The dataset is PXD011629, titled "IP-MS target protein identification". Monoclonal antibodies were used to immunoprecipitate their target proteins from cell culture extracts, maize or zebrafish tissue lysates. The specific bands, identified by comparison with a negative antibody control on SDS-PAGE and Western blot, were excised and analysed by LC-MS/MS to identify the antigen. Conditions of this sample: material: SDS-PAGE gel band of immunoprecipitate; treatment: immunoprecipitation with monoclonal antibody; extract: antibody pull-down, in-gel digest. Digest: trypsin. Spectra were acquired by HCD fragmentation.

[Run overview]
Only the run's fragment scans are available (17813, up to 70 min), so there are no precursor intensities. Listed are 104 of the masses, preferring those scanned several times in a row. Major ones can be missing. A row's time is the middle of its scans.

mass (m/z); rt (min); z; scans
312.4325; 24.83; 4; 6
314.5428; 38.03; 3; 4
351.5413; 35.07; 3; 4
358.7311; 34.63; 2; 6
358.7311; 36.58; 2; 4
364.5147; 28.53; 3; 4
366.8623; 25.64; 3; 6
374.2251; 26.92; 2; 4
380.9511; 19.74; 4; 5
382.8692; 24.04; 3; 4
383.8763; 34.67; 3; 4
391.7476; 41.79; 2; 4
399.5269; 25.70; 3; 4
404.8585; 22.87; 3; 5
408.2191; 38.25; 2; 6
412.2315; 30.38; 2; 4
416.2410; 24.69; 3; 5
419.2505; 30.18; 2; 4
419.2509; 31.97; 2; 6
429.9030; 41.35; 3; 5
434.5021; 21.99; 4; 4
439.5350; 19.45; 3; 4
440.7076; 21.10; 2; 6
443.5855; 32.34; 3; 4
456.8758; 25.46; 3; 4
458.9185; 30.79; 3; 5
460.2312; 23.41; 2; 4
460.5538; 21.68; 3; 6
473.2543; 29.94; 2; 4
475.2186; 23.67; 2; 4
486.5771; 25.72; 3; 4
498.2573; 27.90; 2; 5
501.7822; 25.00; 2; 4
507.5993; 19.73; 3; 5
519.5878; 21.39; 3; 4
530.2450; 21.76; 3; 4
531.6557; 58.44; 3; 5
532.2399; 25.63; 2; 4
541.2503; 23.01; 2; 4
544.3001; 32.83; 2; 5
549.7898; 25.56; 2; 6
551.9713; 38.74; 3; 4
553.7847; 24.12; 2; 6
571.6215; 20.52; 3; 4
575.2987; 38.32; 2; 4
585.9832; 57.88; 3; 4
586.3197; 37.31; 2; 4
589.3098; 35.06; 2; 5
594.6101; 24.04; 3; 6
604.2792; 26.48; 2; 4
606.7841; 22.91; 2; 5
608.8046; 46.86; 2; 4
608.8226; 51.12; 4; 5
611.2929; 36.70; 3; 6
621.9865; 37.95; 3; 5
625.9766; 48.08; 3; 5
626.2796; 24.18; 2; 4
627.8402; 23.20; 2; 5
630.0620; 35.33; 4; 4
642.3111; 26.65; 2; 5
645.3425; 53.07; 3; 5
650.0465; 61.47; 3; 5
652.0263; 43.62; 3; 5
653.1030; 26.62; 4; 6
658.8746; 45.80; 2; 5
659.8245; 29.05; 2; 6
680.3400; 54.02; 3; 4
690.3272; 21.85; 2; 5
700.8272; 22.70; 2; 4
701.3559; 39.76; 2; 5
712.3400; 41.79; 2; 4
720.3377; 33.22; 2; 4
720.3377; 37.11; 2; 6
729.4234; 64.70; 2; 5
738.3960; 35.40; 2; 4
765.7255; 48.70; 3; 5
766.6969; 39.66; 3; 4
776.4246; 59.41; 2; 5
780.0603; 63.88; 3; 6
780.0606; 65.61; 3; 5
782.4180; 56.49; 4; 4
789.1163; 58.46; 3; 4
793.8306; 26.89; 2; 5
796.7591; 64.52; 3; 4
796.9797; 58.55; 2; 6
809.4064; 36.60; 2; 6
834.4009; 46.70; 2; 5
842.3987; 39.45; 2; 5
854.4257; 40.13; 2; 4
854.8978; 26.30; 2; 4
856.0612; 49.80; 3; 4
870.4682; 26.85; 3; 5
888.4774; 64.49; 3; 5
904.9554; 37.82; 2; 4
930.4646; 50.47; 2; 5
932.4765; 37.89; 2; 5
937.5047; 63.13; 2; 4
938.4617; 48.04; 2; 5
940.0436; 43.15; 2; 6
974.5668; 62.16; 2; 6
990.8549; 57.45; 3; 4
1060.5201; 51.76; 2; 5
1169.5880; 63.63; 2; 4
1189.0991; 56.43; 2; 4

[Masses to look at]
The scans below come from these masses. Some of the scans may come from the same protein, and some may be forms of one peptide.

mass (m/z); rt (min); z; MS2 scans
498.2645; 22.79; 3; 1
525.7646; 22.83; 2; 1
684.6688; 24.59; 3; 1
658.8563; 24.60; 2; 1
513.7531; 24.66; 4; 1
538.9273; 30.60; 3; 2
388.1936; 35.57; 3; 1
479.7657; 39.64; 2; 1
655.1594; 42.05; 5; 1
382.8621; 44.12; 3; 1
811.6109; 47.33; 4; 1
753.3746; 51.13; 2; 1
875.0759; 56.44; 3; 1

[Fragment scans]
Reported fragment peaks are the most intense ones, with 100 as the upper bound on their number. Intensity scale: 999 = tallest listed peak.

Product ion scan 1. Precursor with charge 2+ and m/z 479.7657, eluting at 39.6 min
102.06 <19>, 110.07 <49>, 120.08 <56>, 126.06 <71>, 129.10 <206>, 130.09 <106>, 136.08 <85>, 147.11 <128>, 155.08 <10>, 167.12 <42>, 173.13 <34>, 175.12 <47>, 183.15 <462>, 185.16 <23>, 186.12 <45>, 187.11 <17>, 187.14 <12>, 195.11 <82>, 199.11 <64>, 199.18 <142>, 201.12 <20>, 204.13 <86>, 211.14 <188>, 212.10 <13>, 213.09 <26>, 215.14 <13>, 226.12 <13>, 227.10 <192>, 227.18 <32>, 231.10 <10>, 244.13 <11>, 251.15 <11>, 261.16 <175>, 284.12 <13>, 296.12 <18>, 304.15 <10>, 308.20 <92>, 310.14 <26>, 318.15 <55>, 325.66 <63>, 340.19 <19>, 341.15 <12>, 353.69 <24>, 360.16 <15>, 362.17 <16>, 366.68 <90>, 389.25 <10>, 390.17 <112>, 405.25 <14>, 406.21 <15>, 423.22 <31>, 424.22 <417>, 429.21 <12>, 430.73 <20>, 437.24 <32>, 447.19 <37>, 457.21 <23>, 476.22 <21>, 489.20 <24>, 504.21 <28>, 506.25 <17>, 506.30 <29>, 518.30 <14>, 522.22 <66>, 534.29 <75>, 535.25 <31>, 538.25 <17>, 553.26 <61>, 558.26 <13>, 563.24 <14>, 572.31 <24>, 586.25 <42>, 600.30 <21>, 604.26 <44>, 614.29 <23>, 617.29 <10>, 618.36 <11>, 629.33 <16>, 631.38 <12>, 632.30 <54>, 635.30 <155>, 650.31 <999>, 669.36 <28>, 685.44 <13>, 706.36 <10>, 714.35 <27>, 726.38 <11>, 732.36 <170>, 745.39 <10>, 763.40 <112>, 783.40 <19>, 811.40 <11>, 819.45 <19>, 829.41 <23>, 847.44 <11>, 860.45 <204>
Ranked matches:
#1 LLPPDFEK (99%)
From: SH3 domain-containing kinase-binding protein 1 (SH3KBP1, Q96B97, Homo sapiens)
Ions assigned: 102.06 (immonium E), 120.08 (immonium F), 129.10 (y1-H2O), 130.09 (y1-NH3), 147.11 (y1), 199.18 (a2), 227.18 (b2), 366.68 (y6++), 423.22 (y3), 518.30 (b5-H2O), 538.25 (y4), 617.29 (y5-H2O), 635.30 (y5), 714.35 (y6-H2O), 732.36 (y6)

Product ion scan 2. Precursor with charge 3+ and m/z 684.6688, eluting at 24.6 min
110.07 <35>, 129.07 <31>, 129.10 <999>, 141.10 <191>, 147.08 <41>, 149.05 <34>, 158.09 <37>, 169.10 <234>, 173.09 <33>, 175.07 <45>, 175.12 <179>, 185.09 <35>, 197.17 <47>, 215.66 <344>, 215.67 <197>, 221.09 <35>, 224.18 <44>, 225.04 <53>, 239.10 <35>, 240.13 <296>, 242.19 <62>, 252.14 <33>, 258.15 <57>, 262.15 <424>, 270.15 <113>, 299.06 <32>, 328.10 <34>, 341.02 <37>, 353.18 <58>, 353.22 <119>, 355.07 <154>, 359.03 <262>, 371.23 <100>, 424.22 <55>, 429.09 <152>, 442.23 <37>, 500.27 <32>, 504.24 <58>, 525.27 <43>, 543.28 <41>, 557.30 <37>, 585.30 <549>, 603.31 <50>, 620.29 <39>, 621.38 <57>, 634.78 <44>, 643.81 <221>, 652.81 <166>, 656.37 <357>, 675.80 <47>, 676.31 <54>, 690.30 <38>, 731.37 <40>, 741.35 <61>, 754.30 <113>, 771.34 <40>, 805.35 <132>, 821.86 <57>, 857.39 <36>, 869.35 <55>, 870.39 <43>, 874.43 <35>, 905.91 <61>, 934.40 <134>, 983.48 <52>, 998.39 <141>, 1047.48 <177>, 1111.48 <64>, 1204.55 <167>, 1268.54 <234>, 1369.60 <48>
Ranked matches:
#1 KLPATTATPDSSKTEM(+15.99)DSR (99%)
From: SH3 domain-containing kinase-binding protein 1 (SH3KBP1, Q96B97, Homo sapiens)
Ions assigned: 158.09 (y1-NH3), 175.12 (y1), 224.18 (b2-H2O), 242.19 (b2), 262.15 (y2), 634.78 (y11++), 754.30 (y6), 771.34 (y14++), 821.86 (y15++), 857.39 (y16++), 905.91 (y17++), 1204.55 (y11-CH4SO), 1268.54 (y11), 1369.60 (y12)
Probably mixed in: EKLEM(+15.99)EM(+15.99)EAAR, charge 2, m/z 684.81; its peaks: 258.15 (b2), 371.23 (b3), 500.27 (b4), 869.35 (y7), 998.39 (y8), 1111.48 (y9)

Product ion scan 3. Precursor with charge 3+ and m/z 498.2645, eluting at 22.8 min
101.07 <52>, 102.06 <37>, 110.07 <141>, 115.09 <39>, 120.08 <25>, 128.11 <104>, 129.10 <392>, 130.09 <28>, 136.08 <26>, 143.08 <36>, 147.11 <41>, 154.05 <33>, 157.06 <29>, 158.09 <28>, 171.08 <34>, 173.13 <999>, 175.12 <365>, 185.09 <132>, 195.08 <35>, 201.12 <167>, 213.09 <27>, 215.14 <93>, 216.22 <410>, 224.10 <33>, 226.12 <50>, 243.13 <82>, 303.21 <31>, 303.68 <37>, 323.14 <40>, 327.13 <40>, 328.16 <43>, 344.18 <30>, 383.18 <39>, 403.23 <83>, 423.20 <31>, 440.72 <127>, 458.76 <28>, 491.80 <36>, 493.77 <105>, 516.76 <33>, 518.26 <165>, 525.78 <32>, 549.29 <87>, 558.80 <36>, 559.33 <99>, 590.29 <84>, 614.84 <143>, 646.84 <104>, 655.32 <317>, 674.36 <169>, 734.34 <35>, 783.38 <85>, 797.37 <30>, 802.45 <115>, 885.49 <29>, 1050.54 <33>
Ranked matches:
#1 SIIETM(+15.99)KDQQKR (99%)
From: SH3 domain-containing kinase-binding protein 1 (SH3KBP1, Q96B97, Homo sapiens)
Ions assigned: 101.07 (immonium Q), 102.06 (immonium E), 158.09 (y1-NH3), 173.13 (a2), 175.12 (y1), 201.12 (b2), 303.21 (y2), 344.18 (internal IET), 493.77 (y8-CH4SO++), 516.76 (y8-H2O++), 525.78 (y8++), 559.33 (y4), 590.29 (y9++), 614.84 (y10-CH4SO++), 646.84 (y10++), 674.36 (y5), 802.45 (y6), 885.49 (y7-CH4SO), 1050.54 (y8)

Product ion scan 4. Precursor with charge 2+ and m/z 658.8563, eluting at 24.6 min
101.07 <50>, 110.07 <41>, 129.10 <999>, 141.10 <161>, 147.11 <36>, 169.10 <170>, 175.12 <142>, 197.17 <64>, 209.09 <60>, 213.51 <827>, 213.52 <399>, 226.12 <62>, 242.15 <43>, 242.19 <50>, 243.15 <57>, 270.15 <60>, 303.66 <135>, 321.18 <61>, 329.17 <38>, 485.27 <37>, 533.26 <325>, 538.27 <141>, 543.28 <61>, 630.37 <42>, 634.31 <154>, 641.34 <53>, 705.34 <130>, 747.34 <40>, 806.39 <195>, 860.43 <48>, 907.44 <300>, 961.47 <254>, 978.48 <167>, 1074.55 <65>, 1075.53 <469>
Relative to scan 2, the neutral mass is about 735.29 Da lighter. Recurring here: that scan's b2. Shifted by that mass, divided by the ion's charge: that scan's y11 to 533.26 (y5 here), y12 to 634.31 (y6 here), y17++ to 538.27 (y11++ here).
Ranked matches:
#1 KLPATTATPDSSK (99%)
From: SH3 domain-containing kinase-binding protein 1 (SH3KBP1, Q96B97, Homo sapiens)
Ions assigned: 129.10 (y1-H2O), 147.11 (y1), 242.19 (b2), 270.15 (internal PAT), 321.18 (y3), 533.26 (y5), 538.27 (y11++), 543.28 (internal PATTAT), 634.31 (y6), 705.34 (y7), 806.39 (y8), 907.44 (y9), 978.48 (y10), 1075.53 (y11)

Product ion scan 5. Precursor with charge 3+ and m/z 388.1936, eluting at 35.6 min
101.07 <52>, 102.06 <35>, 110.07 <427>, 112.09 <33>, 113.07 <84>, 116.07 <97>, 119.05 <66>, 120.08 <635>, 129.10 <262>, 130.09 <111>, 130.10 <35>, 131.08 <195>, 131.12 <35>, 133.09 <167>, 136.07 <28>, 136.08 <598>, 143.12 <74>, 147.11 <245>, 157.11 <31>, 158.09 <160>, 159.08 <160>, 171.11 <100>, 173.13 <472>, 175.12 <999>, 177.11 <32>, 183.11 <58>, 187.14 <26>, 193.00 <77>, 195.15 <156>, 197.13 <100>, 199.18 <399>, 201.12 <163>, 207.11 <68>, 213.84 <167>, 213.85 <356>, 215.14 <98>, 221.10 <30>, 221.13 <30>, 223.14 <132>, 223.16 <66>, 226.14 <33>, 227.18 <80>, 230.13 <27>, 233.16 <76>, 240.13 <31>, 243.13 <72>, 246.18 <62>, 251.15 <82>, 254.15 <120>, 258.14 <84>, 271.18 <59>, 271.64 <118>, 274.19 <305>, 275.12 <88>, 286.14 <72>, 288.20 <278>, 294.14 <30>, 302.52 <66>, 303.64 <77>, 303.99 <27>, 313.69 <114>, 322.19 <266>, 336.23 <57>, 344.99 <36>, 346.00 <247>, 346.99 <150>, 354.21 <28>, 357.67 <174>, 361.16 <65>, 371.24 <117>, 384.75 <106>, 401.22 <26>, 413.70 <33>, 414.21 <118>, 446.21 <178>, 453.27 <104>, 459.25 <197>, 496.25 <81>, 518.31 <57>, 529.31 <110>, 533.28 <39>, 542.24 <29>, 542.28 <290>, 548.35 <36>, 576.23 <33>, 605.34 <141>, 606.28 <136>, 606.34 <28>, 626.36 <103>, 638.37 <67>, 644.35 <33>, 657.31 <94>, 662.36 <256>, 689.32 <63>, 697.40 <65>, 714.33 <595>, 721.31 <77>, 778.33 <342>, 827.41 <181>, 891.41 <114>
Ranked matches:
#1 ASLLGDM(+15.99)HFR (99%)
From: RNA-binding protein FXR2 (FXR2, P51116, Homo sapiens)
Ions assigned: 110.07 (immonium H), 112.09 (immonium R-NH3), 120.08 (immonium F), 131.08 (a2), 157.11 (y1-H2O), 158.09 (y1-NH3), 159.08 (b2), 175.12 (y1), 230.13 (y3++), 254.15 (b3-H2O), 271.64 (y4-CH4SO++), 286.14 (internal LGD), 303.64 (y4++), 322.19 (y2), 361.16 (y5++), 414.21 (y7-CH4SO++), 446.21 (y7++), 459.25 (y3), 542.28 (y4-CH4SO), 606.28 (y4), 657.31 (y5-CH4SO), 714.33 (y6-CH4SO), 721.31 (y5), 778.33 (y6), 827.41 (y7-CH4SO), 891.41 (y7)

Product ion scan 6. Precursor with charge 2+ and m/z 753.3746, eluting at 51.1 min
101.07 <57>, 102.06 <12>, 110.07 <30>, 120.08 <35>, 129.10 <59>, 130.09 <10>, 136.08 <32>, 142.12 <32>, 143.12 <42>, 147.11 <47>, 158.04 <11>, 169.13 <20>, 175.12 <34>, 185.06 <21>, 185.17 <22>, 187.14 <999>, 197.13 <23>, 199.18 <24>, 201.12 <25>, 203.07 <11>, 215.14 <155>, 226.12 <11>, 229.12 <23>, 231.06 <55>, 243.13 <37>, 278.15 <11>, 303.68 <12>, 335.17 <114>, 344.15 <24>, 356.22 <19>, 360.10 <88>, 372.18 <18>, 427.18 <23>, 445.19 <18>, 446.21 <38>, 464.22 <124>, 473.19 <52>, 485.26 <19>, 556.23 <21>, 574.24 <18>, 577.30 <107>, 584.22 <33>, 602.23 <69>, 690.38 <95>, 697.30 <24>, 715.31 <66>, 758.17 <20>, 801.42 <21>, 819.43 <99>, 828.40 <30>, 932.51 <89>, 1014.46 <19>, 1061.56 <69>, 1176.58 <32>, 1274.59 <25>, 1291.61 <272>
Ranked matches:
#1 TVDEELTSAEKQR (90%)
From: Uncharacterized protein (Zm00014a_027313, A0A317YJ47, Zea mays)
Ions assigned: 101.07 (immonium Q), 102.06 (immonium E), 175.12 (y1), 201.12 (b2), 427.18 (b4-H2O), 445.19 (b4), 556.23 (b5-H2O), 574.24 (b5), 801.42 (y7-H2O), 819.43 (y7), 932.51 (y8), 1061.56 (y9)

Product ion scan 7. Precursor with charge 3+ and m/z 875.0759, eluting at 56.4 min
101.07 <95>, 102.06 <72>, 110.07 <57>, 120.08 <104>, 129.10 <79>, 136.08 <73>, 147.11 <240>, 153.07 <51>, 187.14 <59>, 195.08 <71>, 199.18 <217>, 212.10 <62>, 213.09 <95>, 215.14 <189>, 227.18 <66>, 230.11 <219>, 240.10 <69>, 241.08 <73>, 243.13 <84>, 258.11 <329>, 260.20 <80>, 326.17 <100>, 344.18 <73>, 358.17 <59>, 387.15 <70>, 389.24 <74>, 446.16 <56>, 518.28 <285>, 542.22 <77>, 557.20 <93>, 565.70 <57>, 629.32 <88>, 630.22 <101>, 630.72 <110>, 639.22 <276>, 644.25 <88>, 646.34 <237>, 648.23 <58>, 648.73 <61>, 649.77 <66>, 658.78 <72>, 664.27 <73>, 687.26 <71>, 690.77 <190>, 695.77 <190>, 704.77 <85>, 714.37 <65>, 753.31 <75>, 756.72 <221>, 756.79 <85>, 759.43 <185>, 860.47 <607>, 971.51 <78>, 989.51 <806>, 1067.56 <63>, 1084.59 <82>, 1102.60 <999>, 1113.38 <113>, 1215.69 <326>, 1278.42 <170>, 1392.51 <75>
Ranked matches:
#1 QESTTDHM(+15.99)DSM(+15.99)LLLETLQEELK (99%)
From: Small kinetochore-associated protein (KNSTRN, Q9Y448, Homo sapiens)
Ions assigned: 101.07 (a1), 102.06 (immonium E), 110.07 (immonium H), 129.10 (y1-H2O), 147.11 (y1), 187.14 (internal TL-CO), 199.18 (internal LL-CO), 215.14 (internal TL), 227.18 (internal LL), 230.11 (a2), 240.10 (b2-H2O), 241.08 (b2-NH3), 243.13 (internal LE), 258.11 (b2), 260.20 (y2), 326.17 (internal LET-H2O), 344.18 (internal LET), 387.15 (internal QEE), 389.24 (y3), 518.28 (y4), 565.70 (b10-H2O++), 629.32 (y5-NH3), 639.22 (b11-H2O++), 644.25 (b6-H2O), 646.34 (y5), 648.23 (b11++), 648.73 (b11++ 13C), 695.77 (b12-H2O++), 704.77 (b12++), 759.43 (y6), 860.47 (y7), 971.51 (y8-H2O), 989.51 (y8), 1084.59 (y9-H2O), 1102.60 (y9), 1215.69 (y10), 1278.42 (b11-NH3)

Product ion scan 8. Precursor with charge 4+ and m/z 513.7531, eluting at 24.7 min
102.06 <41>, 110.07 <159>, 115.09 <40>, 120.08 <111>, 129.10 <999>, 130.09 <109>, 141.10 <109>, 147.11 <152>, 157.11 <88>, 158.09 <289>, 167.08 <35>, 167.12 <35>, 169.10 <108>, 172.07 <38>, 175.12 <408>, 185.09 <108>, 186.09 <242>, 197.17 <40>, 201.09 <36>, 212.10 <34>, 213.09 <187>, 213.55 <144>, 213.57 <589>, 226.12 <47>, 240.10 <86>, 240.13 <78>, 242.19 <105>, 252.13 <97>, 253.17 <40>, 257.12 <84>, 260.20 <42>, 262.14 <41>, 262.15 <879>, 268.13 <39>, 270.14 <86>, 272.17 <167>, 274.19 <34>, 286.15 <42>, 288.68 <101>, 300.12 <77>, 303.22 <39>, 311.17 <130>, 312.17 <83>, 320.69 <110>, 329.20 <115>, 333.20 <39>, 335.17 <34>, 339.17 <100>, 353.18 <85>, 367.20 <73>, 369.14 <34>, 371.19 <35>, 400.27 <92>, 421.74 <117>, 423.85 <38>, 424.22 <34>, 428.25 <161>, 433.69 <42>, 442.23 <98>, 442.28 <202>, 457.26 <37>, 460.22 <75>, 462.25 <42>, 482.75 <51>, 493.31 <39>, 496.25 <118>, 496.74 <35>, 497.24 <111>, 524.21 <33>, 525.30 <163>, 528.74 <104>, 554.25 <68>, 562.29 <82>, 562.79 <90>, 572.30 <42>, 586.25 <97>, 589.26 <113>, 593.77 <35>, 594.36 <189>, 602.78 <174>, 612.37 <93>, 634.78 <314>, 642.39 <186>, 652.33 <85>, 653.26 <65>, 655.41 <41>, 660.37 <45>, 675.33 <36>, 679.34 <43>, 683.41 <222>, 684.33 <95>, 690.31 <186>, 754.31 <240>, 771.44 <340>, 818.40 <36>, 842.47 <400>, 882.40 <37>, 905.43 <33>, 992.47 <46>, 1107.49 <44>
Same neutral mass as scan 2, at another charge and at about the same time. Recurring here: scan 2's b2, y1, y2, y6 and y11++.
Ranked matches:
#1 KLPATTATPDSSKTEM(+15.99)DSR (99%)
From: SH3 domain-containing kinase-binding protein 1 (SH3KBP1, Q96B97, Homo sapiens)
Ions assigned: 102.06 (immonium E), 157.11 (y1-H2O), 158.09 (y1-NH3), 175.12 (y1), 242.19 (b2), 252.13 (internal PAT-H2O), 262.15 (y2), 270.14 (internal PAT), 300.12 (internal PDS), 333.20 (b7-H2O++), 369.14 (y6-NH3++), 371.19 (internal PATT), 442.23 (internal PATTA), 460.22 (y4-CH4SO), 493.31 (b5-H2O), 496.74 (y9-CH4SO++), 524.21 (y4), 528.74 (y9++), 554.25 (y10-CH4SO++), 586.25 (y10++), 589.26 (y5-CH4SO), 594.36 (b6-H2O), 602.78 (y11-CH4SO++), 612.37 (b6), 634.78 (y11++), 653.26 (y5), 655.41 (a7), 683.41 (b7), 690.31 (y6-CH4SO), 754.31 (y6), 818.40 (y7-CH4SO), 882.40 (y7), 905.43 (y8-CH4SO), 992.47 (y9-CH4SO), 1107.49 (y10-CH4SO)

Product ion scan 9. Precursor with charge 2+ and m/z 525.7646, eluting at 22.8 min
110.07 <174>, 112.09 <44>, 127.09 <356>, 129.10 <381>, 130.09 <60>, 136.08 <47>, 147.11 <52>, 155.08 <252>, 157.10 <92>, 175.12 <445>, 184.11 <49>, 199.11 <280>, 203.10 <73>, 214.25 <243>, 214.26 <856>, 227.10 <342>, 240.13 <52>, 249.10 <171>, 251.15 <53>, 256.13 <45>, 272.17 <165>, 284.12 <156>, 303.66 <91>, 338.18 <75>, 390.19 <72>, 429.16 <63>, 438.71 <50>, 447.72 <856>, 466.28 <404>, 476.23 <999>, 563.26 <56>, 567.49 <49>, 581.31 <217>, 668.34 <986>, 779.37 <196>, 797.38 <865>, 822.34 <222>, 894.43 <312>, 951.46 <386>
Ranked matches: no reliable match

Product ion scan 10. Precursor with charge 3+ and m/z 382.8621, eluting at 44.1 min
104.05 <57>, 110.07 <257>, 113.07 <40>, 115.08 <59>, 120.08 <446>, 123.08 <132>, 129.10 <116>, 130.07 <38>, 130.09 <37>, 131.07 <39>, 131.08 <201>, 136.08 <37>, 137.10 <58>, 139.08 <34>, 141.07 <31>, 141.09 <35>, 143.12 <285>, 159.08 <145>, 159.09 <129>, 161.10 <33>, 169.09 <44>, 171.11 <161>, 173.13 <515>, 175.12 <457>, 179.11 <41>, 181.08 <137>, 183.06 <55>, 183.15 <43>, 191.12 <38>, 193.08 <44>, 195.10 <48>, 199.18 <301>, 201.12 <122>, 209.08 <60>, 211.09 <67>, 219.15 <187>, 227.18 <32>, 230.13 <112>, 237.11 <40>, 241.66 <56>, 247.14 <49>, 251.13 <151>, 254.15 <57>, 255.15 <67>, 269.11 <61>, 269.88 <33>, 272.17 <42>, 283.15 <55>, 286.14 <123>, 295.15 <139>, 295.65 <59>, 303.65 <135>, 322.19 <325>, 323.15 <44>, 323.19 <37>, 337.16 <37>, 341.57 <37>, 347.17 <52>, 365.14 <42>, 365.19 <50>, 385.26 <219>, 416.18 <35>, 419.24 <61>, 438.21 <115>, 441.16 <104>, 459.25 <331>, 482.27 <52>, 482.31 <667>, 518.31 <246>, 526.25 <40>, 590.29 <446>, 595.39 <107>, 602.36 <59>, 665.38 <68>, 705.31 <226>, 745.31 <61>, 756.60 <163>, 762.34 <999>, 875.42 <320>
Relative to scan 5, this peptide measures about 15.99 Da lighter. The peaks in common include scan 5's b2, y1, y2, y3 and y3++. Shifted by that mass, divided by the ion's charge: scan 5's y4 to 590.29, y4++ to 295.65, y5 to 705.31, y6 to 762.34, y7 to 875.42.
Ranked matches:
#1 ASLLGDMHFR (99%)
From: RNA-binding protein FXR2 (FXR2, P51116, Homo sapiens)
Ions assigned: 104.05 (immonium M), 110.07 (immonium H), 120.08 (immonium F), 131.08 (a2), 141.07 (b2-H2O), 143.12 (internal LG-CO), 159.08 (b2), 171.11 (internal LG), 173.13 (internal SL-CO), 175.12 (y1), 199.18 (internal LL-CO), 201.12 (internal SL), 227.18 (internal LL), 230.13 (y3++), 254.15 (b3-H2O), 269.11 (internal MH), 286.14 (internal LGD), 295.65 (y4++), 322.19 (y2), 416.18 (internal MHF), 438.21 (y7++), 441.16 (internal GDMH), 459.25 (y3), 590.29 (y4), 705.31 (y5), 745.31 (y6-NH3), 762.34 (y6), 875.42 (y7)

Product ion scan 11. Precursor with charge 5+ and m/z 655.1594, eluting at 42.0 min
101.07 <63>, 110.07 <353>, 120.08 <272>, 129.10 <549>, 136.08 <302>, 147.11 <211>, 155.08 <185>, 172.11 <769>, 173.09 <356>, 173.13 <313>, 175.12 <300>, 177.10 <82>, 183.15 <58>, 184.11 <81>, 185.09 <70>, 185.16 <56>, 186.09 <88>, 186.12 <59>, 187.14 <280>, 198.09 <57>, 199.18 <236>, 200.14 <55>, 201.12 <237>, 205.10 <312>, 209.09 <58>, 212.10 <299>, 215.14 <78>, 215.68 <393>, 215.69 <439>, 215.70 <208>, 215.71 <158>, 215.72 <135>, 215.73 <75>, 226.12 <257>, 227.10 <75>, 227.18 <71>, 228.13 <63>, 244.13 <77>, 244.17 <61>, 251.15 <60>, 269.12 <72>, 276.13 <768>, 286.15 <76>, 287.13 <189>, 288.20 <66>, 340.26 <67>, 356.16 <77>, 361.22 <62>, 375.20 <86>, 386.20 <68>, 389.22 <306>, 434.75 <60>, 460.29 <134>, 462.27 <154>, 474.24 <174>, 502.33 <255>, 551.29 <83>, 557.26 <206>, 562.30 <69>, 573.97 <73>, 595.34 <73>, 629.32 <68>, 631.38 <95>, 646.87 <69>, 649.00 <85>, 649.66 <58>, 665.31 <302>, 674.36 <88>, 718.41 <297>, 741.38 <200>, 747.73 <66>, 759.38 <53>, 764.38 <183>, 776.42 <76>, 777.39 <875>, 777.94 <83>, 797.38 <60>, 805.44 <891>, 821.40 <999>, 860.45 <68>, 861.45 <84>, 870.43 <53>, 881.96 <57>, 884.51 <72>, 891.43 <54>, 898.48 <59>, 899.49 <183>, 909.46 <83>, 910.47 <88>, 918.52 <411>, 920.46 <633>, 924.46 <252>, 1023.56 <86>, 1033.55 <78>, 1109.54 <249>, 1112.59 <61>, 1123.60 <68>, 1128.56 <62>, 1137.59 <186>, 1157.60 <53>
Ranked matches:
#1 KDPLTNKAPEKPLHEVPSGNSLLSSETILR at M+1 (80%)
#2 KDPLTNKAPEKPLHEVPSGN(+0.98)SLLSSETILR (5%)
From: SH3 domain-containing kinase-binding protein 1 (SH3KBP1, Q96B97, Homo sapiens)
Ions assigned (first sequence): 110.07 (immonium H), 175.12 (y1), 226.12 (b2-H2O), 227.10 (b2-NH3), 244.13 (b2), 288.20 (y2), 434.75 (b8++), 502.33 (y4), 631.38 (y5), 718.41 (y6), 777.94 (y15-H2O++), 805.44 (y7), 899.49 (b16++), 918.52 (y8)

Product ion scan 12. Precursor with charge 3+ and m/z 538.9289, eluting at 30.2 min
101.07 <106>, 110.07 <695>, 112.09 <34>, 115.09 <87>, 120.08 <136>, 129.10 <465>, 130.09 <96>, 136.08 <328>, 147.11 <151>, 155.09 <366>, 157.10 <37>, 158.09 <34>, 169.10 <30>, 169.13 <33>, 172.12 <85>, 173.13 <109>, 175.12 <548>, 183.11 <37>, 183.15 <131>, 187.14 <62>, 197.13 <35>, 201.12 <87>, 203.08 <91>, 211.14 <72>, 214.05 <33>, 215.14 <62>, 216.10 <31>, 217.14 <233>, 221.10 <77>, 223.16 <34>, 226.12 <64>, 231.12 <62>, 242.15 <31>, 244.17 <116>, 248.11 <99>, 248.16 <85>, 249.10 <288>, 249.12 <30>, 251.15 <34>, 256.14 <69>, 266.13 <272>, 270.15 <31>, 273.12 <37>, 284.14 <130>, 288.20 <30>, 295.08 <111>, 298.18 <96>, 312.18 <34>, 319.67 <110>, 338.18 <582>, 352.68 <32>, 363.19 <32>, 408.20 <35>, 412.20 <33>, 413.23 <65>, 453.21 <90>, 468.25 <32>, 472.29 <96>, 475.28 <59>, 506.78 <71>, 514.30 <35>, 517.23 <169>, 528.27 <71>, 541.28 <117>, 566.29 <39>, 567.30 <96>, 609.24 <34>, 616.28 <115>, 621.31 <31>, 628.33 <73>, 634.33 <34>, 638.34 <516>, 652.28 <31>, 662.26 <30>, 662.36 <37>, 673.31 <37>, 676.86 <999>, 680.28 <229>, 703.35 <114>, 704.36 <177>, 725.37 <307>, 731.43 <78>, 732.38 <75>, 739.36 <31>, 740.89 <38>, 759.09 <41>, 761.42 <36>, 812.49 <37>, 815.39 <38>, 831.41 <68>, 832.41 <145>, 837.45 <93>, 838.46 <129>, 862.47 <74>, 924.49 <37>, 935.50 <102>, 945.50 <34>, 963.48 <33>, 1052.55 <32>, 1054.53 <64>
Ranked matches:
#1 M(+15.99)M(+15.99)LSGGAPLSPQTHR (99%)
From: Long-chain-fatty-acid--CoA ligase 4 (ACSL4, O60488, Homo sapiens)
Ions assigned: 101.07 (immonium Q), 110.07 (immonium H), 112.09 (immonium R-NH3), 158.09 (y1-NH3), 175.12 (y1), 226.12 (internal GAP), 273.12 (internal SGGA), 295.08 (b2), 298.18 (internal PLS), 312.18 (y2), 319.67 (y5++), 363.19 (y6++), 413.23 (y3), 468.25 (y8++), 541.28 (y4), 609.24 (b6), 616.28 (b7-CH4SO), 621.31 (y5-NH3), 638.34 (y5), 652.28 (a7), 662.26 (b7-H2O), 680.28 (b7), 725.37 (y6), 838.46 (y7), 935.50 (y8)

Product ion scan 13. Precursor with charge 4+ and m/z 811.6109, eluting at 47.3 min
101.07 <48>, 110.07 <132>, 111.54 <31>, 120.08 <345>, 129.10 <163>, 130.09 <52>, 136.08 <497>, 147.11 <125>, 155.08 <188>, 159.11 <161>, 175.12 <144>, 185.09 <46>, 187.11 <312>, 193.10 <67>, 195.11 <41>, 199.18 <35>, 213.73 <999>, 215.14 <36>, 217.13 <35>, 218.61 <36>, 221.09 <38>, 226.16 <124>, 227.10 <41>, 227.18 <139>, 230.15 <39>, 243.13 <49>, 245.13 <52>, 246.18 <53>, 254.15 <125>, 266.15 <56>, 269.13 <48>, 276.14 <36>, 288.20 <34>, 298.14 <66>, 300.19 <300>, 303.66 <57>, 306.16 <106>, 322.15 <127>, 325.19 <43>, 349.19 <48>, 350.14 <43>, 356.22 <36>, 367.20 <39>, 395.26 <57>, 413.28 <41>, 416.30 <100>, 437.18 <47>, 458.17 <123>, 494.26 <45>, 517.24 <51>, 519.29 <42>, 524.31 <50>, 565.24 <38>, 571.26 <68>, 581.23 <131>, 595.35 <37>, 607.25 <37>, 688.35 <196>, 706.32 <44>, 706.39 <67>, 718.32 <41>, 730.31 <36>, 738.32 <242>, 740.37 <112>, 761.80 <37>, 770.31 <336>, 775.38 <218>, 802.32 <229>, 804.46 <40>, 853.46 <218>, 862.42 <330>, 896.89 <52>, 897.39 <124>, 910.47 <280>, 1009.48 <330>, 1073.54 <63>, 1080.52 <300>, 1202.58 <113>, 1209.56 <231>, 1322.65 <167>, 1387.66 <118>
Ranked matches: not identified

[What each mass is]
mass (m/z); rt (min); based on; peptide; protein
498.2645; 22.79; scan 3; SIIETM(+15.99)KDQQKR; SH3KBP1
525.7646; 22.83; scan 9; unknown; -
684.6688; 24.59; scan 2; KLPATTATPDSSKTEM(+15.99)DSR; SH3KBP1
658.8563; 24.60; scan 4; KLPATTATPDSSK; SH3KBP1
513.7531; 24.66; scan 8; KLPATTATPDSSKTEM(+15.99)DSR; SH3KBP1
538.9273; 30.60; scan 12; M(+15.99)M(+15.99)LSGGAPLSPQTHR; ACSL4
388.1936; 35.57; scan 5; ASLLGDM(+15.99)HFR; FXR2
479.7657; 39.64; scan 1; LLPPDFEK; SH3KBP1
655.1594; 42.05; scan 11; KDPLTNKAPEKPLHEVPSGNSLLSSETILR at M+1 (uncertain); SH3KBP1
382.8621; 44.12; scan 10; ASLLGDMHFR; FXR2
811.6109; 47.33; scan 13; unknown; -
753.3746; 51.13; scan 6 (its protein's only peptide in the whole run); TVDEELTSAEKQR; Uncharacterized protein (A0A317YJ47) (rests on one peptide)
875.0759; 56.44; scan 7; QESTTDHM(+15.99)DSM(+15.99)LLLETLQEELK; KNSTRN

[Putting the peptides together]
- Scans 1, 2, 3, 4, 8 and 11: 5 peptides of SH3 domain-containing kinase-binding protein 1 (SH3KBP1, Q96B97, Homo sapiens). These scans cover residues 62-91, 247-265, 325-332 and 621-632 of its 665 residues.